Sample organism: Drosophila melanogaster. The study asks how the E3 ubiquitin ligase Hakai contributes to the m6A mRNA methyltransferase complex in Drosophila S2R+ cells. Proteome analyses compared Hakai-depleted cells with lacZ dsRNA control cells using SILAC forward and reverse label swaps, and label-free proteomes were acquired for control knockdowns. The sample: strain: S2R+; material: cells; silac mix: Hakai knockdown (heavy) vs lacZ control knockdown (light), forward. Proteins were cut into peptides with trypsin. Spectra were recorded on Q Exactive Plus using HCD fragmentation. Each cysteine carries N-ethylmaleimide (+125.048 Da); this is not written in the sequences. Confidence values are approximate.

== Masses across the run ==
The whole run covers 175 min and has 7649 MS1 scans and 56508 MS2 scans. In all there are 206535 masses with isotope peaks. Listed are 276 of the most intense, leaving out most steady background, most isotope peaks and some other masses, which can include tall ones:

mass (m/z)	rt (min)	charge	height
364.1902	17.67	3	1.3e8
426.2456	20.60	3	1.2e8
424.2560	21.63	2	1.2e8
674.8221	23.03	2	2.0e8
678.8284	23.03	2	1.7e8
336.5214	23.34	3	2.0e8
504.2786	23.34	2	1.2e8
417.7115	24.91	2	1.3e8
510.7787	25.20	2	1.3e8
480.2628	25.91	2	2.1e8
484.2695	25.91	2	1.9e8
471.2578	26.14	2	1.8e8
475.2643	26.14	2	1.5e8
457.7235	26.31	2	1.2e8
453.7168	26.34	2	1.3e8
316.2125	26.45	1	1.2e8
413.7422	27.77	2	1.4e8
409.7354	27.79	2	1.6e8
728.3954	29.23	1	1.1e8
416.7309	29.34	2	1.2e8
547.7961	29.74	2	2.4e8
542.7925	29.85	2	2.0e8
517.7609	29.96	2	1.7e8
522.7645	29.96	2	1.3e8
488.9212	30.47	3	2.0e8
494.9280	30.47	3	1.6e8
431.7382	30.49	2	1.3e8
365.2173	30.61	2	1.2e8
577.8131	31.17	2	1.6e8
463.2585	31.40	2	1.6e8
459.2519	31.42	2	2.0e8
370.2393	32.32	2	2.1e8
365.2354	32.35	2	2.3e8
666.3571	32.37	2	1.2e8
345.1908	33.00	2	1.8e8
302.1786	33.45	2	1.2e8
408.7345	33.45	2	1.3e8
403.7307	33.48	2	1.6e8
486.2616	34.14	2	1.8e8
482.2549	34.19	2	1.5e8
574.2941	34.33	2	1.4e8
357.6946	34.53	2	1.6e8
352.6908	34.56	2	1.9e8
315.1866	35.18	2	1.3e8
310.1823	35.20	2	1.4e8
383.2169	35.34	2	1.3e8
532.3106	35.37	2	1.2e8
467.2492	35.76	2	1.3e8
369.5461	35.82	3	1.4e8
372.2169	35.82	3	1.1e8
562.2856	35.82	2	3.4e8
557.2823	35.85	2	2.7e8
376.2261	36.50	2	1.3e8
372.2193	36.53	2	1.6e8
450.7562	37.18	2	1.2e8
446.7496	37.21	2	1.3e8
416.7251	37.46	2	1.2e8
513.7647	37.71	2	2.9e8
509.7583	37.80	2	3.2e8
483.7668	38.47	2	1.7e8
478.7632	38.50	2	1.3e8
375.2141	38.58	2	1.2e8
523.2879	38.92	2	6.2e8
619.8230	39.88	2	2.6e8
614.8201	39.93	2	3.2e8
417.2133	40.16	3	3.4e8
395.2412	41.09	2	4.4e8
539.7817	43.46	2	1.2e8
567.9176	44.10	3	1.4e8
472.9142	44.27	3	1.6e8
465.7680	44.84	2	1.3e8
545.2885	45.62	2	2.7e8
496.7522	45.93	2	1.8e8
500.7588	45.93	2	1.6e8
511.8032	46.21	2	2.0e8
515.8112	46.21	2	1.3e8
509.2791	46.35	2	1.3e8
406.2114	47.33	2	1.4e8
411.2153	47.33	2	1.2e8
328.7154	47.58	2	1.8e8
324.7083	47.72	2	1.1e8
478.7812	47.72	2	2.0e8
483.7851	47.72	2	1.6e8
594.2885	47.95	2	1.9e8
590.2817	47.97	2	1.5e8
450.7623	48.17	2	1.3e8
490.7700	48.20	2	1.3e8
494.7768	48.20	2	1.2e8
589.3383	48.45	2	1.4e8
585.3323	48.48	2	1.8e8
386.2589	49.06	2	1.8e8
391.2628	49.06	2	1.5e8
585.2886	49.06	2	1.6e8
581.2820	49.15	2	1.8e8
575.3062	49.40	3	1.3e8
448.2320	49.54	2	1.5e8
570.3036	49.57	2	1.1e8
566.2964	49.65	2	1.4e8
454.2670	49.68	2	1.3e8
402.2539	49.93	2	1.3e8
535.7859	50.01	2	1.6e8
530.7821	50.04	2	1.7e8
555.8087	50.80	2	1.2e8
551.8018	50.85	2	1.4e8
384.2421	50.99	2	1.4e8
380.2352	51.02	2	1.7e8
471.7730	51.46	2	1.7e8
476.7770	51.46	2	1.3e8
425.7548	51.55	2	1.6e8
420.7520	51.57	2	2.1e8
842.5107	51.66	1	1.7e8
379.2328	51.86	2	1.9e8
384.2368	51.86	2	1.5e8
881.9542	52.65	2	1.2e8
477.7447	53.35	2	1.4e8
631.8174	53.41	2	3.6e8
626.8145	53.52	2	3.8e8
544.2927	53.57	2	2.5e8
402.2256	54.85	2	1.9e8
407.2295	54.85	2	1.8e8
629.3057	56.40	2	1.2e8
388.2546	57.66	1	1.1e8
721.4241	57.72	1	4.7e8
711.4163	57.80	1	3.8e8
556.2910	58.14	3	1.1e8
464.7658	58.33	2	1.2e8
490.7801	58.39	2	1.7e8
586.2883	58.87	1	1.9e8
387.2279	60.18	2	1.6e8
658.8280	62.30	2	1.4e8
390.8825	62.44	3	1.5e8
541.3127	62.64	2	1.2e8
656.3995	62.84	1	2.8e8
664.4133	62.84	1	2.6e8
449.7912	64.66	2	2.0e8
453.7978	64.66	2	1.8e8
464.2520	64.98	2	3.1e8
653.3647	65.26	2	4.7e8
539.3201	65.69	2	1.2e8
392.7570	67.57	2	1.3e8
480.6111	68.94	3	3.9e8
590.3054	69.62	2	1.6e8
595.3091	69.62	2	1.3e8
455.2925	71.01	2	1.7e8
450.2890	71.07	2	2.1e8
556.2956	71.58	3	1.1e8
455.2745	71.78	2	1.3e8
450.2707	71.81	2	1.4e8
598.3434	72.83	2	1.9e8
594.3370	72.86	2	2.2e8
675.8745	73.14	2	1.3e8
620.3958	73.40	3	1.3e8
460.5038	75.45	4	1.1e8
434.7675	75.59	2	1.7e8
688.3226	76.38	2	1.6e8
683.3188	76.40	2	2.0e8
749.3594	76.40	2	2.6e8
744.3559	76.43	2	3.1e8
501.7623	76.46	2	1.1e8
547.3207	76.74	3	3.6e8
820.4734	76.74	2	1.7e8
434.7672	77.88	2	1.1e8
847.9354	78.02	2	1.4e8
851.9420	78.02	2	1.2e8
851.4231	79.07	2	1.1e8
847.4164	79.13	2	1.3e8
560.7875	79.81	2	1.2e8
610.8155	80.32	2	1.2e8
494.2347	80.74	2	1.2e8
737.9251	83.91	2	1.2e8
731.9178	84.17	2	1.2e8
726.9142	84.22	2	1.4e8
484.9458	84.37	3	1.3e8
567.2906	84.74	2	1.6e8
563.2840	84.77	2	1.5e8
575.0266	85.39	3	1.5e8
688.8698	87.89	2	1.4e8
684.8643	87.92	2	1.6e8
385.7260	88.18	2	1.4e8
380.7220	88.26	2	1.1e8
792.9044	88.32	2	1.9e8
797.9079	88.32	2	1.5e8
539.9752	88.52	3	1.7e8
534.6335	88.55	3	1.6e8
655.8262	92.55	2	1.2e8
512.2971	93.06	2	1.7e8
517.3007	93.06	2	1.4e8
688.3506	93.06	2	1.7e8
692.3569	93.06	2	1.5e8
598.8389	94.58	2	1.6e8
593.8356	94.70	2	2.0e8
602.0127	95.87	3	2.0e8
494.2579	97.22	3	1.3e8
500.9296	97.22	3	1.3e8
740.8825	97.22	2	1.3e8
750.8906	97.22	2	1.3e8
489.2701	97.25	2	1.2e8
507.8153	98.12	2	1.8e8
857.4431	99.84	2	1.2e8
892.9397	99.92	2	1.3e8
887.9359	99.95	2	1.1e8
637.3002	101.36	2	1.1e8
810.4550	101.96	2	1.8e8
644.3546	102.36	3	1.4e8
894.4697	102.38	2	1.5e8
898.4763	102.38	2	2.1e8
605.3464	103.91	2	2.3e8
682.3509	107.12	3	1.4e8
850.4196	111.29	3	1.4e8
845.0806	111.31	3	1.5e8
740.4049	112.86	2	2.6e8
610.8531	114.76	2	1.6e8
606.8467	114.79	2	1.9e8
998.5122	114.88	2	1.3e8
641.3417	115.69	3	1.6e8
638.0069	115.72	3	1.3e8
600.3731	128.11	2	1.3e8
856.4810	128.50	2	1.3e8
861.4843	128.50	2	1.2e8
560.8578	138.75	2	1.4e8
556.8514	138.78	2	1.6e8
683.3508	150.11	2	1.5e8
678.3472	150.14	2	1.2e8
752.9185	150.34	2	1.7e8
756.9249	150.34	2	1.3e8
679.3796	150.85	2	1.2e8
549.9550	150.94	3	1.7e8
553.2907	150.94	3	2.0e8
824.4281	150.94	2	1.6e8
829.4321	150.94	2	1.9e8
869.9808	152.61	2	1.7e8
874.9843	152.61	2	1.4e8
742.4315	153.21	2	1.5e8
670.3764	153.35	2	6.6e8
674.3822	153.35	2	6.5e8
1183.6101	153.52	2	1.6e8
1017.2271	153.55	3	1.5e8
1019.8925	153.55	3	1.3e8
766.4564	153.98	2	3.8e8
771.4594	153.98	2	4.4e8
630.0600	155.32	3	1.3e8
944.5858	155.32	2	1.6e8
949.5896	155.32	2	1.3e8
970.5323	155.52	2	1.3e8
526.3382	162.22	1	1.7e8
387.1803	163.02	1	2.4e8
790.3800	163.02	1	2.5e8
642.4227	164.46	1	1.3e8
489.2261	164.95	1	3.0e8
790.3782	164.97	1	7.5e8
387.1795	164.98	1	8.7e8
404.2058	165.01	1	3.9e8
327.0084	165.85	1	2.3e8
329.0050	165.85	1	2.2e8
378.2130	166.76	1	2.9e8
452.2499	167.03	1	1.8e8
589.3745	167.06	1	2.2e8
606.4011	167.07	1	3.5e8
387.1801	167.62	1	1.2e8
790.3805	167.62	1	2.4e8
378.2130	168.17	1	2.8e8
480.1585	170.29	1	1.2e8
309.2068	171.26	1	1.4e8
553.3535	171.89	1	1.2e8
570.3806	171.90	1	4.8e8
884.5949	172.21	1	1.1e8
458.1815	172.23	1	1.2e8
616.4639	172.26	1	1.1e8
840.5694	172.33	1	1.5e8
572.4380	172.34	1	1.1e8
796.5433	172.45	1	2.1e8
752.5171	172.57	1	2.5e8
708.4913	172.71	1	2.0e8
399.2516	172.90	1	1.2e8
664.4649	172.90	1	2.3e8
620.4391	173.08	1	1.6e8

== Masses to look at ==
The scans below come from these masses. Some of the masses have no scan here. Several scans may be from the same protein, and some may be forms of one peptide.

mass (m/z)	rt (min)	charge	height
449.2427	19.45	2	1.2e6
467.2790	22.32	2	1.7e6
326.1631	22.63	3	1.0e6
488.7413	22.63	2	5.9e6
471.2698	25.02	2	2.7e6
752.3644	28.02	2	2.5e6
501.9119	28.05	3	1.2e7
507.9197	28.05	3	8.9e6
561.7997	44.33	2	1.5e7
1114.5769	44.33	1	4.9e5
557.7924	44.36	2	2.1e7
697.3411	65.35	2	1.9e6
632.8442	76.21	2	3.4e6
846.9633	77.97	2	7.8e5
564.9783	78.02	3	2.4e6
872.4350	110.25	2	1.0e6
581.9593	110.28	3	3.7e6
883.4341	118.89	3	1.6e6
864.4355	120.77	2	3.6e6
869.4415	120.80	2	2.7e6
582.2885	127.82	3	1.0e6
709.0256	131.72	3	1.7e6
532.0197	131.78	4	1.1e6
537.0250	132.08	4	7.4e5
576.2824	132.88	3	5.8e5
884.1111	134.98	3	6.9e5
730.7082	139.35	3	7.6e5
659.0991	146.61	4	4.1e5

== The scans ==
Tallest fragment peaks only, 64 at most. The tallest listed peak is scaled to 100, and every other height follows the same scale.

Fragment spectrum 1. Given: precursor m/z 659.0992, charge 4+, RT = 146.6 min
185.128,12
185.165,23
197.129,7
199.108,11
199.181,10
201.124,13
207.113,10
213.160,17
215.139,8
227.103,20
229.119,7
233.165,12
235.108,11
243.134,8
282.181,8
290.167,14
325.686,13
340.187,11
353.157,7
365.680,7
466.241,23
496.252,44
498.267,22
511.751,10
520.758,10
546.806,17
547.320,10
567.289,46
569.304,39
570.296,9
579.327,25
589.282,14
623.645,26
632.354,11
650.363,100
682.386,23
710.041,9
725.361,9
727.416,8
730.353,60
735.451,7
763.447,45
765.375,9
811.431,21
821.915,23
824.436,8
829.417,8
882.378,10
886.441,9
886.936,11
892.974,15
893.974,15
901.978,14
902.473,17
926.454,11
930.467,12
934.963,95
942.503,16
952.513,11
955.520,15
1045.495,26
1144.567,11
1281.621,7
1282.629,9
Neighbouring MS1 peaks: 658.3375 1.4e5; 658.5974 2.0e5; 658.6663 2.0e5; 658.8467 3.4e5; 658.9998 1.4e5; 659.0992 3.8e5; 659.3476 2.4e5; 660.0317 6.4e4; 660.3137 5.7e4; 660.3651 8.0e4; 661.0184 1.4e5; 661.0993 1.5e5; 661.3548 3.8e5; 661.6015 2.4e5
Explained peaks: 496.25: y4+; 567.29: y5+ +A; 730.35: y6+ +Y; 365.68: y6++; 829.42: y7+ +V; 930.47: y8+ +T; 1045.50: y9+ +D; 1144.57: y10+ +V; 1281.62: y11+ +H; 765.38: y13++ +FT; 821.92: y14++ +L; 886.44: y15++ +E; 934.96: y16++ +P; 623.65: y16+++; 353.16: b3+ +HSQ; 466.24: b4+ +L; 579.33: b5+ +L; 290.17: b5++; 650.36: b6+ +A; 325.69: b6++; 763.45: b7+ +L; 901.98: b16++; 926.45: y16-NH3++; 632.35: b6-H2O+; 892.97: b16-H2O++; 942.50: b17-H2O++; 735.45: a7+; 185.13: internal LA; 199.11: internal PE-CO; 201.12: internal TV; 207.11: internal YA-CO; 215.14: internal EL-CO; 227.10: internal PE; 235.11: internal YA; 243.13: internal EL; 282.18: internal ALP; 340.19: internal LPE; 725.36: internal PELFTH; 886.94: y15++ M+1; 902.47: b16++ M+1; 1282.63: y11+ M+1
Interpretation: HSQLLALPELFTHVDTVYAGTYR via the M+2 peak - 99%

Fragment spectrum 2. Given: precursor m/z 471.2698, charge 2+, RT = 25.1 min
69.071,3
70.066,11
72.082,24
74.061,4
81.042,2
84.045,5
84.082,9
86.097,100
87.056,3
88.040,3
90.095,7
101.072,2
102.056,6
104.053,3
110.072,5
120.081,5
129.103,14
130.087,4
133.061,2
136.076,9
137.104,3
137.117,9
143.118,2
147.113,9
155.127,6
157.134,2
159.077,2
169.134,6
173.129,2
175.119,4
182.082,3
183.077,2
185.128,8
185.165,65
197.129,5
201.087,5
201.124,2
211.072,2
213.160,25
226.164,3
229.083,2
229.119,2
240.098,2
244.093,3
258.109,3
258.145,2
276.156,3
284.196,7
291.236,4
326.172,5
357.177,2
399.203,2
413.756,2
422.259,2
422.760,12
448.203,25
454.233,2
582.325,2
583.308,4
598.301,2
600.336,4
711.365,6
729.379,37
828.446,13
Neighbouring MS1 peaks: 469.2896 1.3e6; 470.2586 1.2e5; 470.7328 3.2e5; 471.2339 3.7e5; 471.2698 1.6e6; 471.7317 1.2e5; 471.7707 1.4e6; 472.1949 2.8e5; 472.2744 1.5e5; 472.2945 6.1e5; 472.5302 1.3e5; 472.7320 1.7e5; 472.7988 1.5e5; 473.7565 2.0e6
Explained peaks: 147.11: y1+ +K; 276.16: y2+ +E; 600.34: y5+ +QPV; 729.38: y6+ +E; 828.45: y7+ +V; 213.16: b2+ +IV; 129.10: y1-H2O+; 130.09: y1-NH3+; 258.15: y2-H2O+; 582.33: y5-H2O+; 583.31: y5-NH3+; 711.37: y6-H2O+; 185.17: a2+; 169.13: internal PV-CO; 197.13: internal PV; 201.12: internal VE-CO; 229.12: internal VE; 240.10: internal EQ-H2O; 258.11: internal EQ; 326.17: internal PVE; 357.18: internal VEQ; 454.23: internal VEQP; 70.07: imm(P); 72.08: imm(V); 84.05: imm(E-H2O); 84.08: imm(K-NH3); 86.10: imm(L/I); 101.07: imm(Q); 102.06: imm(E)
Interpretation: IVEQPVEK - 98%

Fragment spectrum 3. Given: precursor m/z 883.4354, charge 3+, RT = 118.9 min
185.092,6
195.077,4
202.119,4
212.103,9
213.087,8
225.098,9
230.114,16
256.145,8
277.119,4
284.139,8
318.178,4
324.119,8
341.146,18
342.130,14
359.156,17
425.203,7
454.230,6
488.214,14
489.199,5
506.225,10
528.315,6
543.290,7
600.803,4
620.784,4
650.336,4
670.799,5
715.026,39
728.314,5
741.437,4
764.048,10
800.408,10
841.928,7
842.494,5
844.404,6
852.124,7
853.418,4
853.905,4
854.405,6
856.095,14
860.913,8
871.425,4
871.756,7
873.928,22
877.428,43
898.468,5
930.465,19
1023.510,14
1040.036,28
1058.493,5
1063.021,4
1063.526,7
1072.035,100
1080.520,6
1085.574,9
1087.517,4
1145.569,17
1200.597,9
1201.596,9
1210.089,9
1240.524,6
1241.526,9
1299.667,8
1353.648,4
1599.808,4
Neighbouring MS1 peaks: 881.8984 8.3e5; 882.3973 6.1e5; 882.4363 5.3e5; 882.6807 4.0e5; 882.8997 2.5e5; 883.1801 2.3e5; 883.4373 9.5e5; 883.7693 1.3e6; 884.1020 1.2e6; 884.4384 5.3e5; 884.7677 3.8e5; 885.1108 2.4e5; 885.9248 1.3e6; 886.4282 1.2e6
Explained peaks: 318.18: y4+; 528.32: y6+ +PL; 741.44: y8+ +GR; 1085.57: y11+ +NET; 543.29: y11++; 1200.60: y12+ +D; 600.80: y12++; 1299.67: y13+ +V; 650.34: y13++; 1599.81: y16+ +SNV; 800.41: y16++; 873.93: y17++ +M(+15.99); 930.47: y18++ +L; 1023.51: y19++ +W; 1072.04: y20++ +P; 1145.57: y21++ +F; 764.05: y21+++; 1210.09: y22++ +E; 230.11: b2+ +QT; 359.16: b3+ +E; 506.23: b4+ +F; 256.15: y6-NH3++; 841.93: y17-CH4SO++; 898.47: y18-CH4SO++; 1040.04: y20-CH4SO++; 1063.02: y20-H2O++; 1063.53: y20-NH3++; 212.10: b2-H2O+; 213.09: b2-NH3+; 341.15: b3-H2O+; 342.13: b3-NH3+; 488.21: b4-H2O+; 489.20: b4-NH3+; 202.12: a2+; 877.43: parent-H2O+++; 277.12: internal EF; 284.14: internal PW; 1201.60: y12+ M+1
Interpretation: QTEFPWLM(+15.99)SNVVDNETGRPLGGGK - 99%

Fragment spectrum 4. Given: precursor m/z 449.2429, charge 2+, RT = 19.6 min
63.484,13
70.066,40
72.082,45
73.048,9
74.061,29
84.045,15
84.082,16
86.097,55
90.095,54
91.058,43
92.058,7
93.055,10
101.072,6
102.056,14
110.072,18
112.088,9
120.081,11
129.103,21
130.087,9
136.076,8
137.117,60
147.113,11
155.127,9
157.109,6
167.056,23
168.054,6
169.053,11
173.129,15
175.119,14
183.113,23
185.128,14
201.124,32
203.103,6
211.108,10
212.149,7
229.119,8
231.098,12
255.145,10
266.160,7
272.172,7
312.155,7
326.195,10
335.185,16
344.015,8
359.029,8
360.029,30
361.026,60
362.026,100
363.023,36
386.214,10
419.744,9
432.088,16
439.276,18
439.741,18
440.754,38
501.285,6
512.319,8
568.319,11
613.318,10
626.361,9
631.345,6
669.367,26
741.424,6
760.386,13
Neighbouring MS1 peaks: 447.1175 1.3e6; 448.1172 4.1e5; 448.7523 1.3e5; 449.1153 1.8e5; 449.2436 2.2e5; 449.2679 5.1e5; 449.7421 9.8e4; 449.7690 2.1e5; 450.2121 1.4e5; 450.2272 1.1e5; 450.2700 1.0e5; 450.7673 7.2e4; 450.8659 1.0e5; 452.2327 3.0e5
Explained peaks: 155.13: y1+ +K(+8.01); 212.15: y2+ +G; 326.20: y3+ +N; 439.28: y4+ +I; 568.32: y5+ +E; 669.37: y6+ +T; 335.19: y6++; 229.12: b2+ +EV; 137.12: y1-H2O+; 211.11: b2-H2O+; 312.16: b3-H2O+; 102.06: a1+; 201.12: a2+; 72.08: imm(V); 74.06: imm(T); 84.05: imm(E-H2O); 86.10: imm(L/I)
Interpretation: EVTEINGK(+8.01) - 90%

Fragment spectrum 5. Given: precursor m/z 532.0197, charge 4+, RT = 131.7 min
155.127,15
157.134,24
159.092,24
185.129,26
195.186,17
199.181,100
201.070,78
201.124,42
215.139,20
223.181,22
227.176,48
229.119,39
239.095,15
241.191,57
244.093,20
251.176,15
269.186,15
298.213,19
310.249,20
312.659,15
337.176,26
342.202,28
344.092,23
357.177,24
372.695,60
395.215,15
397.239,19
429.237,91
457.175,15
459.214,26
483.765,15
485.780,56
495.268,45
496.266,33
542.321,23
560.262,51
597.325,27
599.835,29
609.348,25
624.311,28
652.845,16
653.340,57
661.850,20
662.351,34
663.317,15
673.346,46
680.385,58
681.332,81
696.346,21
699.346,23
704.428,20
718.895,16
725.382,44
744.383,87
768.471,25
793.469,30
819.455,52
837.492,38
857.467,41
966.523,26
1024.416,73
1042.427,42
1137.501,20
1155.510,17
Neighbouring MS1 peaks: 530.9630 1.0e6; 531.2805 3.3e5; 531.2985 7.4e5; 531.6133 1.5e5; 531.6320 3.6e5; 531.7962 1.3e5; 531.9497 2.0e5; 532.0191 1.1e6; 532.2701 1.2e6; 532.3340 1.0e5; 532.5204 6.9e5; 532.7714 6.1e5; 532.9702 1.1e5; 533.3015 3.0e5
Explained peaks: 459.21: y3+ +HM(+15.99)R; 560.26: y4+ +T; 673.35: y5+ +L; 337.18: y5++; 744.38: y6+ +A; 372.70: y6++; 857.47: y7+ +I; 429.24: y7++; 485.78: y8++ +I; 542.32: y9++ +L; 599.84: y10++ +D; 699.35: b6+; 1042.43: b8+ +CD; 1155.51: b9+ +L; 395.22: y3-CH4SO+; 496.27: y4-CH4SO+; 609.35: y5-CH4SO+; 680.39: y6-CH4SO+; 793.47: y7-CH4SO+; 397.24: y7-CH4SO++; 495.27: b4-H2O+; 624.31: b5-H2O+; 312.66: b5-H2O++; 681.33: b6-H2O+; 1024.42: b8-H2O+; 1137.50: b9-H2O+; 215.14: a2+; 157.13: internal IA-CO; 185.13: internal IA; 199.18: internal LI-CO; 201.12: internal DL-CO; 227.18: internal LI; 229.12: internal DL; 244.09: internal NE; 298.21: internal IIA; 342.20: internal DLI; 344.09: internal CD; 457.18: internal CDL
Interpretation: ELRNEGCDLIIALTHM(+15.99)R - 99%

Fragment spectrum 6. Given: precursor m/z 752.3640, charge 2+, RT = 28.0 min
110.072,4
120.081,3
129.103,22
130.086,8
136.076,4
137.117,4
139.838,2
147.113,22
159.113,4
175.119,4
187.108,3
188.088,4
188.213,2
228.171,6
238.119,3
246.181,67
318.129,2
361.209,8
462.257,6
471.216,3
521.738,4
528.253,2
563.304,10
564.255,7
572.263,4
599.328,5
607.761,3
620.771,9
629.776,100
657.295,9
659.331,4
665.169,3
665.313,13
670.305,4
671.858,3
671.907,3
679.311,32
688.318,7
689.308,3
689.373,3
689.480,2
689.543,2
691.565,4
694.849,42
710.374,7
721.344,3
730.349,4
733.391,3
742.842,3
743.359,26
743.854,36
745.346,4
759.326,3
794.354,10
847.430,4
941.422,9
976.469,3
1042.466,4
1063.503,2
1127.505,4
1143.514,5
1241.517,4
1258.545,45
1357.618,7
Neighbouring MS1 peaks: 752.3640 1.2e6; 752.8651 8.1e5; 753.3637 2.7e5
Explained peaks: 147.11: y1+ +K; 246.18: y2+ +V; 361.21: y3+ +D; 462.26: y4+ +T; 563.30: y5+ +T; 710.37: y6+ +F; 847.43: y7+ +H; 976.47: y8+ +E; 659.33: y11++ +ANR; 694.85: y12++ +A; 528.25: b5+; 657.30: b6+ +E; 794.35: b7+ +H; 941.42: b8+ +F; 471.22: b8++; 1042.47: b9+ +T; 521.74: b9++; 1143.51: b10+ +T; 572.26: b10++; 1258.55: b11+ +D; 629.78: b11++; 1357.62: b12+ +V; 679.31: b12++; 129.10: y1-H2O+; 130.09: y1-NH3+; 228.17: y2-H2O+; 1241.52: b11-NH3+; 620.77: b11-H2O++; 670.31: b12-H2O++; 743.36: parent-H2O++; 743.85: parent-NH3++; 318.13: internal TTD; 110.07: imm(H); 120.08: imm(F)
Interpretation: DAANREHFTTDVK - 99%

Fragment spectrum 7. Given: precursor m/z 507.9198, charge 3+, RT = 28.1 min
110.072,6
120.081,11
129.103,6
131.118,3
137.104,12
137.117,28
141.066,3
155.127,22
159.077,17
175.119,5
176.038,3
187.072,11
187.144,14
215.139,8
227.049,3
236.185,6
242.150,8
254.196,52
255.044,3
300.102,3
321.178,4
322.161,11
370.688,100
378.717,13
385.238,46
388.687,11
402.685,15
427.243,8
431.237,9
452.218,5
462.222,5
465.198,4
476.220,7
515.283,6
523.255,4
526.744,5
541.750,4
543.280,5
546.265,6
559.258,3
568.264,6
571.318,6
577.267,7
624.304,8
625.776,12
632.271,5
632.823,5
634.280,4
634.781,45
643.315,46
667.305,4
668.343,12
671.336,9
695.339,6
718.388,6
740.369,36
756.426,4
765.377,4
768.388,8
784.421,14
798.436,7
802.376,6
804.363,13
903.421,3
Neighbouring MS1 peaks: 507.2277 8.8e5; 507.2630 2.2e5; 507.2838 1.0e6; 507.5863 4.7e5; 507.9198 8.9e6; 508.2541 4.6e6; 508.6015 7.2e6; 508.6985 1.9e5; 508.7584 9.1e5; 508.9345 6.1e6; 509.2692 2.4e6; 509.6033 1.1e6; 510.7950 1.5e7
Explained peaks: 155.13: y1+ +K(+8.01); 254.20: y2+ +V; 571.32: y5+ +TTD; 718.39: y6+ +F; 632.82: y10++; 668.34: y11++ +A; 187.07: b2+ +DA; 667.31: b6+; 804.36: b7+ +H; 402.69: b7++; 476.22: b8++ +F; 526.74: b9++ +T; 577.27: b10++ +T; 634.78: b11++ +D; 137.12: y1-H2O+; 236.19: y2-H2O+; 568.26: b10-H2O++; 625.78: b11-H2O++; 159.08: a2+; 465.20: internal FTTD; 110.07: imm(H); 120.08: imm(F)
Interpretation: DAANR(+10.01)EHFTTDVK(+8.01) - 99%

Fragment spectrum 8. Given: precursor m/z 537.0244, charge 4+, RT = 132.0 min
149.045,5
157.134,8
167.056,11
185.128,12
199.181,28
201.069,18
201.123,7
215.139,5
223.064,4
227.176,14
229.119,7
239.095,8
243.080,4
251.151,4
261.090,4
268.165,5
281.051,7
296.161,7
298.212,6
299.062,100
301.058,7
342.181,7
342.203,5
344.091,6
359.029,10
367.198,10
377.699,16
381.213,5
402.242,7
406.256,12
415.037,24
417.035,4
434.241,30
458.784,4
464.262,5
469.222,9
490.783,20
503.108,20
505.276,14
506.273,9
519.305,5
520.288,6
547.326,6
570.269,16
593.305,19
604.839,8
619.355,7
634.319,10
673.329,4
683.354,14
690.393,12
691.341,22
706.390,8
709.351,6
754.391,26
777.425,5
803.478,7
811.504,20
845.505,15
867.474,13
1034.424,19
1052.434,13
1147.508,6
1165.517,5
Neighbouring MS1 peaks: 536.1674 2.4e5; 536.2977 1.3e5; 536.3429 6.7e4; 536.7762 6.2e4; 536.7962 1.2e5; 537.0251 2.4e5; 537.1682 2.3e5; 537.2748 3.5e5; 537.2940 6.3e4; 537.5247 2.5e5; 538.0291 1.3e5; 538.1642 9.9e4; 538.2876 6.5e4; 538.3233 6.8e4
Explained peaks: 185.13: y1+ +R(+10.01); 469.22: y3+ +HM(+15.99); 570.27: y4+ +T; 683.35: y5+ +L; 342.18: y5++; 754.39: y6+ +A; 377.70: y6++; 867.47: y7+ +I; 434.24: y7++; 490.78: y8++ +I; 547.33: y9++ +L; 604.84: y10++ +D; 709.35: b6+; 1052.43: b8+ +CD; 1165.52: b9+ +L; 268.17: y2-CH4SO+; 506.27: y4-CH4SO+; 619.36: y5-CH4SO+; 690.39: y6-CH4SO+; 803.48: y7-CH4SO+; 402.24: y7-CH4SO++; 458.78: y8-CH4SO++; 505.28: b4-H2O+; 634.32: b5-H2O+; 691.34: b6-H2O+; 1034.42: b8-H2O+; 1147.51: b9-H2O+; 215.14: a2+; 298.21: internal IIA; 342.20: internal DLI
Interpretation: ELR(+10.01)NEGCDLIIALTHM(+15.99)R(+10.01) - 98%

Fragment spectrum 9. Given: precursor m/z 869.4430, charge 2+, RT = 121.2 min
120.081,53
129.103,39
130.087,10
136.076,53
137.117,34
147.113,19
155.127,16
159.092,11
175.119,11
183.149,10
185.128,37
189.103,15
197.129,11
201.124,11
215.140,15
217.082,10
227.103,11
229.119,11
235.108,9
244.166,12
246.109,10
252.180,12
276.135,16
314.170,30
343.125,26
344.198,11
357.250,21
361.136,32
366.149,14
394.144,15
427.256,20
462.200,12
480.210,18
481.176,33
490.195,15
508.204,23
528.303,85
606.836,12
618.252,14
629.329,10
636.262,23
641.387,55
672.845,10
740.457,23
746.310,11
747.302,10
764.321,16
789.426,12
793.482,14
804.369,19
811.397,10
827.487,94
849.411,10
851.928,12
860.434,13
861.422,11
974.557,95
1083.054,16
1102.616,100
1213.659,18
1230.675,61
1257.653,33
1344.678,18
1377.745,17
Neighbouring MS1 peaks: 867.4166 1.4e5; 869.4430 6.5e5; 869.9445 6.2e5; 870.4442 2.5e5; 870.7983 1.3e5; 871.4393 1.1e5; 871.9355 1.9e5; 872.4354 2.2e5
Explained peaks: 185.13: y1+ +R(+10.01); 314.17: y2+ +E; 427.26: y3+ +I; 528.30: y4+ +T; 641.39: y5+ +I; 740.46: y6+ +V; 827.49: y7+ +S; 974.56: y8+ +F; 1102.62: y9+ +Q; 1230.68: y10+ +Q; 1377.75: y11+ +F; 246.11: b3+ +SGT; 361.14: b4+ +D; 508.20: b5+ +F; 636.26: b6+ +Q; 764.32: b7+ +Q; 606.84: y10-H2O++; 343.13: b4-H2O+; 490.20: b5-H2O+; 618.25: b6-H2O+; 746.31: b7-H2O+; 747.30: b7-NH3+; 480.21: a5+; 860.43: parent-H2O++; 197.13: internal IT-H2O; 215.14: internal IT; 217.08: internal TD; 235.11: internal FS; 276.14: internal FQ; 120.08: imm(F)
Interpretation: SGTDFQQFSVITIER(+10.01) - 99%

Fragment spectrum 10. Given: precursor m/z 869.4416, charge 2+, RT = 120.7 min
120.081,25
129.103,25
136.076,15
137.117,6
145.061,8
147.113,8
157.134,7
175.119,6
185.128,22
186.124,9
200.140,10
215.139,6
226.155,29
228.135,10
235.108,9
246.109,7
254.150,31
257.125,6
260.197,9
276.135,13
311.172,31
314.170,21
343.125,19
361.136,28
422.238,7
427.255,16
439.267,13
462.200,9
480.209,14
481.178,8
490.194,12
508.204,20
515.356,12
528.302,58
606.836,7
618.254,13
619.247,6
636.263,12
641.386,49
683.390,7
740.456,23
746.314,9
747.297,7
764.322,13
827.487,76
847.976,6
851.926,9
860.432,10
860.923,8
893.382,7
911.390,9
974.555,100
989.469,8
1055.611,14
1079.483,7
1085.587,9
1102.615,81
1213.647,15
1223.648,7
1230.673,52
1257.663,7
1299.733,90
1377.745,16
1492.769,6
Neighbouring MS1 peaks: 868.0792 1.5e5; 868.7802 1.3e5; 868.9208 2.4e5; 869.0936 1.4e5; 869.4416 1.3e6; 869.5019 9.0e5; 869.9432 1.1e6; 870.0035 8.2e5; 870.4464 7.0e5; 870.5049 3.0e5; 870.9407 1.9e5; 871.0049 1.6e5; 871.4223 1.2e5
The same precursor as scan 9 and at about the same time. Recurring here: that scan's y4+, y5+, y6+, y7+, y8+, y9+, y10+ and y11+.
Explained peaks: 185.13: y1+ +R(+10.01); 314.17: y2+ +E; 427.26: y3+ +I; 528.30: y4+ +T; 641.39: y5+ +I; 740.46: y6+ +V; 827.49: y7+ +S; 974.56: y8+ +F; 1102.62: y9+ +Q; 1230.67: y10+ +Q; 1377.75: y11+ +F; 1492.77: y12+ +D; 145.06: b2+ +SG; 246.11: b3+ +T; 361.14: b4+ +D; 508.20: b5+ +F; 636.26: b6+ +Q; 764.32: b7+ +Q; 911.39: b8+ +F; 1085.59: y9-NH3+; 1213.65: y10-NH3+; 606.84: y10-H2O++; 343.13: b4-H2O+; 490.19: b5-H2O+; 618.25: b6-H2O+; 746.31: b7-H2O+; 747.30: b7-NH3+; 893.38: b8-H2O+; 1079.48: b10-H2O+; 480.21: a5+; 860.43: parent-H2O++; 860.92: parent-NH3++; 215.14: internal IT; 235.11: internal FS; 257.13: internal QQ; 276.14: internal FQ; 120.08: imm(F)
Interpretation: SGTDFQQFSVITIER(+10.01) - 99%

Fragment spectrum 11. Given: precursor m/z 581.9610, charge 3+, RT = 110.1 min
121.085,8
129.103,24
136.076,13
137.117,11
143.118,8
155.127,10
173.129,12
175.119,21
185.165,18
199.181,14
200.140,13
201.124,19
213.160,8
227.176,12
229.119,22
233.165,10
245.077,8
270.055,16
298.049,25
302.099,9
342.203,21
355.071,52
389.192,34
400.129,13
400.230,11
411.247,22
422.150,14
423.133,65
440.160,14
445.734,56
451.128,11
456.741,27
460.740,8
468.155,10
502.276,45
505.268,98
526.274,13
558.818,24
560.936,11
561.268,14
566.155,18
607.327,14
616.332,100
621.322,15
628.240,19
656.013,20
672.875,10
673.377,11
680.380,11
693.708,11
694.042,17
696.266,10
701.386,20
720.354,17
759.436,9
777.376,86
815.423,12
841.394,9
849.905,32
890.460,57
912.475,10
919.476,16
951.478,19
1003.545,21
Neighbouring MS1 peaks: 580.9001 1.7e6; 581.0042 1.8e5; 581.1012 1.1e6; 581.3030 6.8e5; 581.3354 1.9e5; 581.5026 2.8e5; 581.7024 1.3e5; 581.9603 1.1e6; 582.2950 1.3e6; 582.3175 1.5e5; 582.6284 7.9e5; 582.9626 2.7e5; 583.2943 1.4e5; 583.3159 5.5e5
Explained peaks: 175.12: y1+ +R; 411.25: y3+ +HV; 526.27: y4+ +D; 720.35: y6+ +GH; 777.38: y7+ +G; 389.19: y7++; 890.46: y8+ +L; 445.73: y8++; 1003.55: y9+ +I; 502.28: y9++; 558.82: y10++ +I; 616.33: y11++ +D; 672.88: y12++ +I; 701.39: y13++ +G; 400.13: b3+ +CNG; 628.24: b5+ +ID; 607.33: y11-H2O++; 199.18: internal II-CO; 201.12: internal ID-CO; 227.18: internal II; 229.12: internal ID; 342.20: internal IDI; 673.38: y12++ M+1
Interpretation: CNGIDIILGGHDHVR - 99%

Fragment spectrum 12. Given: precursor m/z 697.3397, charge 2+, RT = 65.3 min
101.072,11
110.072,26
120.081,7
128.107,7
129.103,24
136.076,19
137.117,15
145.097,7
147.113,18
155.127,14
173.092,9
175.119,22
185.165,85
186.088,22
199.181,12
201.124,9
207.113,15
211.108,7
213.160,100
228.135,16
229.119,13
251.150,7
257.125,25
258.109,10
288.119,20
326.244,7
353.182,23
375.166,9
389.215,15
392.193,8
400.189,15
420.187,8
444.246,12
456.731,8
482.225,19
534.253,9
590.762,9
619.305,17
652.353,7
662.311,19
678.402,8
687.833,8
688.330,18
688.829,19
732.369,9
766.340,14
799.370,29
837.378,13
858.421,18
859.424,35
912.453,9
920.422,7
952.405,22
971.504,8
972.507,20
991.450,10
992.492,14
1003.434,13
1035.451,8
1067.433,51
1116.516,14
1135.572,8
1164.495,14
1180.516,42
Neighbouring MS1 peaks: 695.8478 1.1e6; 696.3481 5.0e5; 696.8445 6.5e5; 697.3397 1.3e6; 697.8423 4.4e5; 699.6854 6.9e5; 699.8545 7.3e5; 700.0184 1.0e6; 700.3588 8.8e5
Explained peaks: 175.12: y1+ +R; 534.25: y4+ +ETE; 662.31: y5+ +Q; 799.37: y6+ +H; 400.19: y6++; 912.45: y7+ +L; 456.73: y7++; 353.18: b3+ +(-17.03)-QLQ; 482.23: b4+ +E; 732.37: b6+ +LH; 207.11: b2-H2O+; 688.33: parent-H2O++; 688.83: parent-NH3++; 101.07: imm(Q); 110.07: imm(H)
Interpretation: (-17.03)-QLQELHQETER - 90%
Apparently also in the isolation window: VLIDDAM(+15.99)TENQK/2 at m/z 696.84, with 147.11: y1+; 213.16: b2+; 326.24: b3+; 389.22: y3+; 619.31: y5+; 766.34: y6+; 837.38: y7+; 952.41: y8+; 1067.43: y9+; 1180.52: y10+

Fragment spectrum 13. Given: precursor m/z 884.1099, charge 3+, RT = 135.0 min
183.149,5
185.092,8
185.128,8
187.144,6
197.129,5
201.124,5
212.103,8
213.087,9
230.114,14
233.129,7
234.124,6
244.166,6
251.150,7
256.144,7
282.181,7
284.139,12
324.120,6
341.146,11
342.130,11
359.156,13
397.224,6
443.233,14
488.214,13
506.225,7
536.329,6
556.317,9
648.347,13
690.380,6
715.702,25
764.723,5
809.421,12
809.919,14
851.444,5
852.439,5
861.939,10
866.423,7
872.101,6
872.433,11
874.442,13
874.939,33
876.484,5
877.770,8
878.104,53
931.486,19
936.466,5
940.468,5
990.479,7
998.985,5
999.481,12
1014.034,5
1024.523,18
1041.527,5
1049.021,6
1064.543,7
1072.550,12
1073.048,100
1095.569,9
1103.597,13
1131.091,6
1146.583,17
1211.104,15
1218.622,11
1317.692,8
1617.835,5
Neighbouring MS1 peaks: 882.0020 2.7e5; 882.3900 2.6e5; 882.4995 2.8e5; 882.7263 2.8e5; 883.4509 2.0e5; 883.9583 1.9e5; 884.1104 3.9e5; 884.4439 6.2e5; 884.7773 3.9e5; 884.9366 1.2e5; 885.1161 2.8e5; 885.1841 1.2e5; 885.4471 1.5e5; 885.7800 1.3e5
Compared with scan 3, this peptide measures about 2.02 Da heavier. Recurring here: that scan's b2+, b3+ and b4+. Moved by the same mass, divided by the ion's charge: that scan's y17++ to 874.94, y18++ to 931.49, y19++ to 1024.52, y20++ to 1073.05, y21++ to 1146.58.
Explained peaks: 536.33: y6+; 1103.60: y11+; 1218.62: y12+ +D; 1317.69: y13+ +V; 1617.84: y16+ +SNV; 809.42: y16++; 874.94: y17++ +M; 931.49: y18++ +L; 1024.52: y19++ +W; 1073.05: y20++ +P; 1146.58: y21++ +F; 764.72: y21+++; 1211.10: y22++ +E; 230.11: b2+ +QT; 359.16: b3+ +E; 506.23: b4+ +F; 866.42: y17-NH3++; 1064.54: y20-NH3++; 212.10: b2-H2O+; 213.09: b2-NH3+; 341.15: b3-H2O+; 342.13: b3-NH3+; 488.21: b4-H2O+; 878.10: parent-H2O+++; 256.14: internal PW-CO; 284.14: internal PW; 397.22: internal PWL; 809.92: y16++ M+1
Interpretation: QTEFPWLMSNVVDNETGR(+10.01)PLGGGK(+8.01) - 90%

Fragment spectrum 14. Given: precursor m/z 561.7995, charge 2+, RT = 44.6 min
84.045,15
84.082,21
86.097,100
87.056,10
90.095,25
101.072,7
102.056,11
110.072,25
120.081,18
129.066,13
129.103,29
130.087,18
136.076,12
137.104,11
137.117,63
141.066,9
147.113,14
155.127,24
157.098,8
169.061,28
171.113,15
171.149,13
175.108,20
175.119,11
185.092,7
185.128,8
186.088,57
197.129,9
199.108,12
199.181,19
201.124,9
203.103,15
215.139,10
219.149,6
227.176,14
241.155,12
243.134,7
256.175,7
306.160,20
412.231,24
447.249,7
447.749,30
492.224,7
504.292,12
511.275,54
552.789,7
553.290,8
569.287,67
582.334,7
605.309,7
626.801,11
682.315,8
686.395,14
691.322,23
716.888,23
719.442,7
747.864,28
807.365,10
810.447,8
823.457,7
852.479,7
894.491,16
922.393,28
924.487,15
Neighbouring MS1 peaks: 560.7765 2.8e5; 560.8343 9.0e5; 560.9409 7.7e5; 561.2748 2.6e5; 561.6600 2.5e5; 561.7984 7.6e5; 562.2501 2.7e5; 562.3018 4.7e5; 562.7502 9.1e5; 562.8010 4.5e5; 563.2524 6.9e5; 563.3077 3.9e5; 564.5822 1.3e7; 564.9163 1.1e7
Explained peaks: 155.13: y1+ +K(+8.01); 582.33: y5+; 810.45: y7+ +DI; 924.49: y8+ +N; 511.28: y9++ +P; 199.11: b2+ +TP; 137.12: y1-H2O+; 171.11: a2+; 552.79: parent-H2O++; 553.29: parent-NH3++; 84.05: imm(E-H2O); 86.10: imm(L/I); 87.06: imm(N); 102.06: imm(E)
Interpretation: TPNDINLAEK(+8.01) - 80%

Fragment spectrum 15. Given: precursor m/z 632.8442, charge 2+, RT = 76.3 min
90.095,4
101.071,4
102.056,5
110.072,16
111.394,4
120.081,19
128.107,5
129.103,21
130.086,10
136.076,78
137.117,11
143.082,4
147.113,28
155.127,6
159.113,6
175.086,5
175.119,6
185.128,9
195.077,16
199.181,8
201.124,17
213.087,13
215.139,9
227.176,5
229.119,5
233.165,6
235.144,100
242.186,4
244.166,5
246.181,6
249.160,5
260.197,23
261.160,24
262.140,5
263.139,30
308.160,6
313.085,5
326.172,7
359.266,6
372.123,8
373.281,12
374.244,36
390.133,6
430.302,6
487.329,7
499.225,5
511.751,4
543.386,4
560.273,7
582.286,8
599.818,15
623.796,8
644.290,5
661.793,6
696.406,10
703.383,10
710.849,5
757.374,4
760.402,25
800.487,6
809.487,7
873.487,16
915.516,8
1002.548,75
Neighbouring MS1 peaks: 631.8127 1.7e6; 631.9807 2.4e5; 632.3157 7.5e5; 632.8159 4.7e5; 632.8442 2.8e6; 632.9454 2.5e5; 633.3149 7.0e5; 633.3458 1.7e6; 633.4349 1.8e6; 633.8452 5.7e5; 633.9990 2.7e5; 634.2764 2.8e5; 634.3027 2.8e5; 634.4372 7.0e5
Explained peaks: 147.11: y1+ +K; 246.18: y2+ +V; 359.27: y3+ +L; 430.30: y4+ +A; 543.39: y5+ +L; 800.49: y7+ +EQ; 915.52: y8+ +D; 1002.55: y9+ +S; 263.14: b2+ +YV; 129.10: y1-H2O+; 130.09: y1-NH3+; 235.14: a2+; 185.13: internal LA; 101.07: imm(Q); 102.06: imm(E); 136.08: imm(Y)
Interpretation: YVSDEQLALVK - 99%

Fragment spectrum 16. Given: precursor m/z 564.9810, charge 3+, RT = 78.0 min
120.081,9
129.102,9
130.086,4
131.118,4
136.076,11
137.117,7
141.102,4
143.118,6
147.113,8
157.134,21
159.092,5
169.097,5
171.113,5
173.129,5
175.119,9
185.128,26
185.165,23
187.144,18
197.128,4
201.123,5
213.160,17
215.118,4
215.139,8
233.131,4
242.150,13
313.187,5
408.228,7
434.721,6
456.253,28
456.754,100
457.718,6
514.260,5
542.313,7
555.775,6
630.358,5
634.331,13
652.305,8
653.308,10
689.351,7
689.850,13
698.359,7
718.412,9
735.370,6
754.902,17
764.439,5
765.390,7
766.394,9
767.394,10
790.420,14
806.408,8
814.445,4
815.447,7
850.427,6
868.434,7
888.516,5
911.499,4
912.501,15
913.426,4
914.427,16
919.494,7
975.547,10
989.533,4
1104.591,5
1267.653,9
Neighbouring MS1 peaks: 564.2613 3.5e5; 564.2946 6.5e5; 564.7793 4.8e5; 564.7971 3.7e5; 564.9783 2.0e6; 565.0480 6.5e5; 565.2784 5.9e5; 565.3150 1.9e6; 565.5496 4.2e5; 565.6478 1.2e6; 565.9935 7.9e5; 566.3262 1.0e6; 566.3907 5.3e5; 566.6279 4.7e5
Explained peaks: 147.11: y1+ +K; 718.41: y6+; 888.52: y8+ +GL; 975.55: y9+ +S; 1104.59: y10+ +E; 1267.65: y11+ +Y; 634.33: y11++; 698.36: y12++ +Q; 754.90: y13++ +L; 790.42: y14++ +A; 185.13: b2+ +IA; 129.10: y1-H2O+; 130.09: y1-NH3+; 689.35: y12-H2O++; 689.85: y12-NH3++; 765.39: b14-NH3++; 157.13: a2+; 313.19: internal ALQ; 136.08: imm(Y)
Interpretation: IALQYESGLTNDKLK - 99%

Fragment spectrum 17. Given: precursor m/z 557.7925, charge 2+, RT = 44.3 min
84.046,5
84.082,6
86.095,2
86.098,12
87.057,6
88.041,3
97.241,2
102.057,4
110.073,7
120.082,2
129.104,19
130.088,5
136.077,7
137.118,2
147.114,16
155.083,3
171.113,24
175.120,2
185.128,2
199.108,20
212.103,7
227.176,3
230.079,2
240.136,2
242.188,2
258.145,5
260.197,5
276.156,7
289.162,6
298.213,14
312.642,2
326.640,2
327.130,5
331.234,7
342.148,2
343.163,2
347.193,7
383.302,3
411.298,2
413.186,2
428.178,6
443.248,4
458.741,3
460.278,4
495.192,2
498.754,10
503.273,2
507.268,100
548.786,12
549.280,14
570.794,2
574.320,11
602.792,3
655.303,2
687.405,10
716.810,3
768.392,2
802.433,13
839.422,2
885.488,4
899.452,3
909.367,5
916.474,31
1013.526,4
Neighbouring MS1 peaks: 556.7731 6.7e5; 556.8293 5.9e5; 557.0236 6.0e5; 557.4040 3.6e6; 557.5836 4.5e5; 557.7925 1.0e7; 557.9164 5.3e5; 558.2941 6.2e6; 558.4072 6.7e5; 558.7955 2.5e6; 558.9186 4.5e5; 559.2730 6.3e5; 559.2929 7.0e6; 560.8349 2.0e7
Explained peaks: 147.11: y1+ +K; 276.16: y2+ +E; 347.19: y3+ +A; 460.28: y4+ +L; 574.32: y5+ +N; 687.41: y6+ +I; 802.43: y7+ +D; 916.47: y8+ +N; 458.74: y8++; 1013.53: y9+ +P; 507.27: y9++; 199.11: b2+ +TP; 428.18: b4+ +ND; 655.30: b6+ +IN; 768.39: b7+ +L; 839.42: b8+ +A; 129.10: y1-H2O+; 130.09: y1-NH3+; 258.15: y2-H2O+; 443.25: y4-NH3+; 899.45: y8-NH3+; 498.75: y9-NH3++; 171.11: a2+; 548.79: parent-H2O++; 549.28: parent-NH3++; 185.13: internal LA; 212.10: internal PN; 230.08: internal ND; 327.13: internal PND; 343.16: internal NDI; 84.05: imm(E-H2O); 84.08: imm(K-NH3); 86.10: imm(L/I); 87.06: imm(N); 88.04: imm(D); 102.06: imm(E)
Interpretation: TPNDINLAEK - 99%

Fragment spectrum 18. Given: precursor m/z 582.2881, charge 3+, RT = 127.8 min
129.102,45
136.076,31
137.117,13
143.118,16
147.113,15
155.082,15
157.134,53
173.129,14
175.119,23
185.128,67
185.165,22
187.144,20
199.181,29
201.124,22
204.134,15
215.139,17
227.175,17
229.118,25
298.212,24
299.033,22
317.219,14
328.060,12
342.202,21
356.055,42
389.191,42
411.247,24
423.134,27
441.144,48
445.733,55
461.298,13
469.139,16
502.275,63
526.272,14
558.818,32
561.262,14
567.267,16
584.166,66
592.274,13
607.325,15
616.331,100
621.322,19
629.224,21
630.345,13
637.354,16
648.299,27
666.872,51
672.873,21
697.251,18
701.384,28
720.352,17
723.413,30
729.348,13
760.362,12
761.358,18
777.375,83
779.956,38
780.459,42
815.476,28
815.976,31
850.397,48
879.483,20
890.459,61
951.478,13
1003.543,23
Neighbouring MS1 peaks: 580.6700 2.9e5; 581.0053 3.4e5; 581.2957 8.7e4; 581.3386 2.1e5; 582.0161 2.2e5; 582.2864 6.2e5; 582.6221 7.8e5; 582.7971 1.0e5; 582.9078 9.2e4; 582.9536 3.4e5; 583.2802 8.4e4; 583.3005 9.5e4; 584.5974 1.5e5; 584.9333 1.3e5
Compared with scan 11, the neutral mass is about 0.98 Da heavier. Recurring here: scan 11's y8+, y8++, y9+, y9++, y10++, y11++, y12++ and y13++. Moved by the same mass: that scan's b5+ to 629.22.
Explained peaks: 175.12: y1+ +R; 411.25: y3+ +HV; 526.27: y4+ +D; 720.35: y6+ +GH; 777.38: y7+ +G; 389.19: y7++; 890.46: y8+ +L; 445.73: y8++; 1003.54: y9+ +I; 502.28: y9++; 558.82: y10++ +I; 616.33: y11++ +D; 672.87: y12++ +I; 701.38: y13++ +G; 629.22: b5+; 607.33: y11-H2O++; 342.20: internal IDI
Interpretation: CN(+0.98)GIDIILGGHDHVR - 99%

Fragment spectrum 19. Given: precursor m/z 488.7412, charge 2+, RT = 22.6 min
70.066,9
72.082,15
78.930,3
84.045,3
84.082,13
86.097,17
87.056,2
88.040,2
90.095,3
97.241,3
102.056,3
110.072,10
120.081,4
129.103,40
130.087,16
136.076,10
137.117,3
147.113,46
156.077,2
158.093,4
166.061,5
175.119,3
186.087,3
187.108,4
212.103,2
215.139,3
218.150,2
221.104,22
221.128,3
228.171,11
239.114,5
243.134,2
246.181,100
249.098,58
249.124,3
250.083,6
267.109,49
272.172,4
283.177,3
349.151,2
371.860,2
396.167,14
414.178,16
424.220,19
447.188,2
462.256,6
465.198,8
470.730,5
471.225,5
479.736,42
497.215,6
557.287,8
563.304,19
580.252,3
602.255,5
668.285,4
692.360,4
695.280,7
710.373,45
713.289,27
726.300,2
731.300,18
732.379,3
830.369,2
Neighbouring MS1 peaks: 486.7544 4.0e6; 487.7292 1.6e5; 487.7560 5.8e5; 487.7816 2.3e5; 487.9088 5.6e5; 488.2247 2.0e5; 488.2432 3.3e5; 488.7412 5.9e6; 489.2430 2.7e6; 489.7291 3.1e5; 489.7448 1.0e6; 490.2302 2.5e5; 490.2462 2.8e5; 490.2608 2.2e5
Relative to scan 6, this peptide measures about 527.25 Da lighter. The peaks in common include scan 6's y1+, y2+, y4+, y5+ and y6+. Moved by the same mass: that scan's b7+ to 267.11 (b2+ here), b8+ to 414.18 (b3+ here), b11+ to 731.30 (b6+ here), b12+ to 830.37 (b7+ here).
Explained peaks: 147.11: y1+ +K; 246.18: y2+ +V; 462.26: y4+ +TD; 563.30: y5+ +T; 710.37: y6+ +F; 424.22: y7++ +H; 267.11: b2+ +EH; 414.18: b3+ +F; 731.30: b6+ +TTD; 830.37: b7+ +V; 129.10: y1-H2O+; 130.09: y1-NH3+; 228.17: y2-H2O+; 692.36: y6-H2O+; 249.10: b2-H2O+; 396.17: b3-H2O+; 497.22: b4-H2O+; 713.29: b6-H2O+; 102.06: a1+; 239.11: a2+; 479.74: parent-H2O++; 221.13: internal FT-CO; 249.12: internal FT; 465.20: internal FTTD; 72.08: imm(V); 84.05: imm(E-H2O); 84.08: imm(K-NH3); 88.04: imm(D); 110.07: imm(H); 120.08: imm(F)
Interpretation: EHFTTDVK - 99%

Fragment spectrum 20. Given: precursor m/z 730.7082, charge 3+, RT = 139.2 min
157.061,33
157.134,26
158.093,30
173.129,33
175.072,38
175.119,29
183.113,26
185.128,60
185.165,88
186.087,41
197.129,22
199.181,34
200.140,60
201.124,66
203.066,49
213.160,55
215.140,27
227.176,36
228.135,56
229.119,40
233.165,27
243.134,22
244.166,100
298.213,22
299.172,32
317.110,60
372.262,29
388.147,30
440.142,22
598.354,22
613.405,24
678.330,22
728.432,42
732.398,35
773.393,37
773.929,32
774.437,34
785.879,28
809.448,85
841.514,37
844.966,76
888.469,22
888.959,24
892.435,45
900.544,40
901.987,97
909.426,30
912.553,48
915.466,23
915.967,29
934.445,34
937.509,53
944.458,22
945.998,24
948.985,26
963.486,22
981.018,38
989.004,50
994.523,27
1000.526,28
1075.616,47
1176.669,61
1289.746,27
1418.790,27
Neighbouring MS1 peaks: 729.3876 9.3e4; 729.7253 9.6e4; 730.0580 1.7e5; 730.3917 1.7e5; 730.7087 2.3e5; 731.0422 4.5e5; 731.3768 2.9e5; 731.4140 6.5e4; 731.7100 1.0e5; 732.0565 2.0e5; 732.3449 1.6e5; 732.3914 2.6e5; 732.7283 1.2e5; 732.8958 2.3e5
Explained peaks: 244.17: y2+ +PK; 372.26: y3+ +K; 613.41: y5+ +QL; 728.43: y6+ +D; 841.51: y7+ +L; 912.55: y8+ +A; 1075.62: y9+ +Y; 1176.67: y10+ +T; 1289.75: y11+ +L; 1418.79: y12+ +E; 773.93: y13++ +Q; 809.45: y14++ +A; 844.97: y15++ +A; 901.99: y16++ +N; 937.51: y17++ +A; 994.52: y18++ +N; 203.07: b2+ +SD; 317.11: b3+ +N; 388.15: b4+ +A; 175.07: a2+; 774.44: y13++ M+1
Interpretation: SDNANAAQELTYALDQLKPK - 99%

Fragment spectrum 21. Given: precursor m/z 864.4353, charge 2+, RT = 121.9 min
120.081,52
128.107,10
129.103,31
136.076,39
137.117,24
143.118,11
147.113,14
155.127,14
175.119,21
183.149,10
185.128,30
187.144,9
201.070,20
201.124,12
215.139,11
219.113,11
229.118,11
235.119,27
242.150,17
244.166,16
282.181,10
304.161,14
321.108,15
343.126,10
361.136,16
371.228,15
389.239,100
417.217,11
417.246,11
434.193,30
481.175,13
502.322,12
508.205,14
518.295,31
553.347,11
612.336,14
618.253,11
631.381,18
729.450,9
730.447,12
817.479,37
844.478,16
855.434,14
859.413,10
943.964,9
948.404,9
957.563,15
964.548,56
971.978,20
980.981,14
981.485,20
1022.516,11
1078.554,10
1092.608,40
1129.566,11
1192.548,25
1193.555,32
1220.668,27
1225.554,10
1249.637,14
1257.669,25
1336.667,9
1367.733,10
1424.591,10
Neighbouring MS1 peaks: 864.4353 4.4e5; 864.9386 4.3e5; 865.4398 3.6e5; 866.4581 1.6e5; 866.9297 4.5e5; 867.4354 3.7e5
Relative to scan 10, this peptide measures about 10.01 Da lighter. Shared peaks include that scan's b4+ and b5+. Moved by the same mass: that scan's y1+ to 175.12, y2+ to 304.16, y3+ to 417.25, y4+ to 518.30, y5+ to 631.38.
Explained peaks: 175.12: y1+ +R; 304.16: y2+ +E; 417.25: y3+ +I; 518.30: y4+ +T; 631.38: y5+ +I; 730.45: y6+ +V; 817.48: y7+ +S; 964.55: y8+ +F; 1092.61: y9+ +Q; 1220.67: y10+ +Q; 1367.73: y11+ +F; 361.14: b4+; 508.21: b5+ +F; 343.13: b4-H2O+; 618.25: b6-H2O+; 1193.56: b11-NH3+; 855.43: parent-H2O++; 120.08: imm(F)
Interpretation: SGTDFQQFSVITIER - 99%

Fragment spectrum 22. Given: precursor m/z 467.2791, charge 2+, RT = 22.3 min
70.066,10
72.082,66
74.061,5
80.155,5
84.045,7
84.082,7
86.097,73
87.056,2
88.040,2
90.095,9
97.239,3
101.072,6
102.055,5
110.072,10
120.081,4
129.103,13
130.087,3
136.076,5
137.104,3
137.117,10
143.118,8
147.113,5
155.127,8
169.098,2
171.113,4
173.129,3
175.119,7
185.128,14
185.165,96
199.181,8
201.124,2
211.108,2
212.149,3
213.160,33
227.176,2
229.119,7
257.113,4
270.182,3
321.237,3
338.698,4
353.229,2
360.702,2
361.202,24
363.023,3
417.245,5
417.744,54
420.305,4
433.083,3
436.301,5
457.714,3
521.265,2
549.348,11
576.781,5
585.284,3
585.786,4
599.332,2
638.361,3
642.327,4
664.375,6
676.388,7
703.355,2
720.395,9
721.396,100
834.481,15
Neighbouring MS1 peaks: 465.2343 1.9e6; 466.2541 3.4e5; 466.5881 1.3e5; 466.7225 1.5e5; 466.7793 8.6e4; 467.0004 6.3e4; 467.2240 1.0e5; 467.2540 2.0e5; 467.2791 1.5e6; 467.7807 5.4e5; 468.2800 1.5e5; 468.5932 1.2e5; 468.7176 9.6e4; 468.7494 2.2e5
Explained peaks: 185.13: y1+ +R(+10.01); 321.24: y2+ +K(+8.01); 420.31: y3+ +V; 549.35: y4+ +E; 664.38: y5+ +D; 721.40: y6+ +G; 361.20: y6++; 834.48: y7+ +L; 417.74: y7++; 213.16: b2+ +VL; 270.18: b3+ +G; 185.17: a2+; 143.12: internal LG-CO; 171.11: internal LG; 201.12: internal EV-CO; 211.11: internal EV-H2O; 229.12: internal EV; 72.08: imm(V); 84.05: imm(E-H2O); 86.10: imm(L/I); 88.04: imm(D); 102.06: imm(E)
Interpretation: VLGDEVK(+8.01)R(+10.01) - 99%

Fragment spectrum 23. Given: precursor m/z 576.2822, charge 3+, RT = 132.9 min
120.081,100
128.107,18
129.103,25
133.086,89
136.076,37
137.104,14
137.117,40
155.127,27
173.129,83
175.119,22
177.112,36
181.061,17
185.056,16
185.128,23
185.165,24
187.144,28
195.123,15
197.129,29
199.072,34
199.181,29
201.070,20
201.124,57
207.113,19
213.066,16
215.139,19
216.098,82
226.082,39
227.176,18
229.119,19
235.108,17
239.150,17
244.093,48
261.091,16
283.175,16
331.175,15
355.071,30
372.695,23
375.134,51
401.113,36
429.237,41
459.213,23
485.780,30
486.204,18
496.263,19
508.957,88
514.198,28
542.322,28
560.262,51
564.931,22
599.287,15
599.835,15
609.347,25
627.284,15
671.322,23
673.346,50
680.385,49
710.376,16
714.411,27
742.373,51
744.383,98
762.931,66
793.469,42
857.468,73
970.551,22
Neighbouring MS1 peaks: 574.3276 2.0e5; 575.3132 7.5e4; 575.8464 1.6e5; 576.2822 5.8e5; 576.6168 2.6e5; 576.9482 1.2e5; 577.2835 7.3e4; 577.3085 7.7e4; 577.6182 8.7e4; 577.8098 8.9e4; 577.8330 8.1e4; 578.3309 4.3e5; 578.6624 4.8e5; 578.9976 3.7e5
Compared with scan 5, the neutral mass is about 398.22 Da lighter. Recurring here: that scan's y5+, y6+, y6++, y7+, y7++, y8++, y9++ and y10++.
Explained peaks: 175.12: y1+ +R; 459.21: y3+ +HM(+15.99); 560.26: y4+ +T; 673.35: y5+ +L; 744.38: y6+ +A; 372.70: y6++; 857.47: y7+ +I; 429.24: y7++; 970.55: y8+ +I; 485.78: y8++; 542.32: y9++ +L; 599.84: y10++ +D; 742.37: y12++ +GC; 244.09: b2+ +NE; 496.26: y4-CH4SO+; 609.35: y5-CH4SO+; 680.39: y6-CH4SO+; 793.47: y7-CH4SO+; 710.38: y12-CH4SO++; 226.08: b2-H2O+; 216.10: a2+; 401.11: internal GCD; 514.20: internal GCDL
Interpretation: NEGCDLIIALTHM(+15.99)R - 99%

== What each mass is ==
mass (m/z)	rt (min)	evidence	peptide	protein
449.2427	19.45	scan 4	EVTEINGK(+8.01)	Uncharacterized protein, isoform C (A8DY95)
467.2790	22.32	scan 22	VLGDEVK(+8.01)R(+10.01)	l(2)37Cd
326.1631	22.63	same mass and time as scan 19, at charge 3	EHFTTDVK	Uncharacterized protein, isoform C (A8DY95)
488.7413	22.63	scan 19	EHFTTDVK	Uncharacterized protein, isoform C (A8DY95)
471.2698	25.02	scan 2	IVEQPVEK	Rel
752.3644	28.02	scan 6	DAANREHFTTDVK	Uncharacterized protein, isoform C (A8DY95)
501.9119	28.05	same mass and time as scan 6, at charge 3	DAANREHFTTDVK	Uncharacterized protein, isoform C (A8DY95)
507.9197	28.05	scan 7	DAANR(+10.01)EHFTTDVK(+8.01)	Uncharacterized protein, isoform C (A8DY95)
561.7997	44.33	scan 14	TPNDINLAEK(+8.01) (uncertain)	Uncharacterized protein, isoform C (A8DY95), if the peptide is right
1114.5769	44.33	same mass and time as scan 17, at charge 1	TPNDINLAEK	Uncharacterized protein, isoform C (A8DY95)
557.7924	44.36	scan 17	TPNDINLAEK	Uncharacterized protein, isoform C (A8DY95)
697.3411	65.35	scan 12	(-17.03)-QLQELHQETER	Rel
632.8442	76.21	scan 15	YVSDEQLALVK	l(2)37Cd
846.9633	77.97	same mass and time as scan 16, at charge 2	IALQYESGLTNDKLK	l(2)37Cd
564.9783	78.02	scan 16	IALQYESGLTNDKLK	l(2)37Cd
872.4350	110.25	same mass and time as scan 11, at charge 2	CNGIDIILGGHDHVR	Uncharacterized protein, isoform C (A8DY95)
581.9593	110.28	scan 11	CNGIDIILGGHDHVR	Uncharacterized protein, isoform C (A8DY95)
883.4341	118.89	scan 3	QTEFPWLM(+15.99)SNVVDNETGRPLGGGK	Uncharacterized protein, isoform C (A8DY95)
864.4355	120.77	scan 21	SGTDFQQFSVITIER	Uncharacterized protein, isoform C (A8DY95)
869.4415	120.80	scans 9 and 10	SGTDFQQFSVITIER(+10.01)	Uncharacterized protein, isoform C (A8DY95)
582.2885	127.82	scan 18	CN(+0.98)GIDIILGGHDHVR	Uncharacterized protein, isoform C (A8DY95)
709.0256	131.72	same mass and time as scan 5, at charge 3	ELRNEGCDLIIALTHM(+15.99)R	Uncharacterized protein, isoform C (A8DY95)
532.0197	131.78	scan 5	ELRNEGCDLIIALTHM(+15.99)R	Uncharacterized protein, isoform C (A8DY95)
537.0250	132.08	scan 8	ELR(+10.01)NEGCDLIIALTHM(+15.99)R(+10.01)	Uncharacterized protein, isoform C (A8DY95)
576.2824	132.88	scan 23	NEGCDLIIALTHM(+15.99)R	Uncharacterized protein, isoform C (A8DY95)
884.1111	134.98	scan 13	QTEFPWLMSNVVDNETGR(+10.01)PLGGGK(+8.01)	Uncharacterized protein, isoform C (A8DY95)
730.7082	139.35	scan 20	SDNANAAQELTYALDQLKPK	l(2)37Cd
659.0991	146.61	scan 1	HSQLLALPELFTHVDTVYAGTYR via the M+2 peak	l(2)37Cd

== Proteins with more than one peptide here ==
- Scans 1, 15, 16, 20 and 22: 5 peptides of RE46634p (l(2)37Cd, Q5BIF0). These scans cover residues 44-51, 126-145, 157-179, 229-239 and 251-265 of its 483 residues.
- Scans 2 and 12: 2 peptides of Nuclear factor NF-kappa-B p110 subunit (Rel, Q94527). These scans cover residues 154-161 and 285-295 of its 971 residues.
- Scans 3, 4, 5, 6, 7, 8, 9, 10, 11, 13, 17, 18, 19, 21 and 23: 9 peptides of Uncharacterized protein, isoform C (Dmel\CG11883, A8DY95). These scans cover residues 309-332, 381-430 and 435-462 of its 792 residues. Scan 14 may belong here too.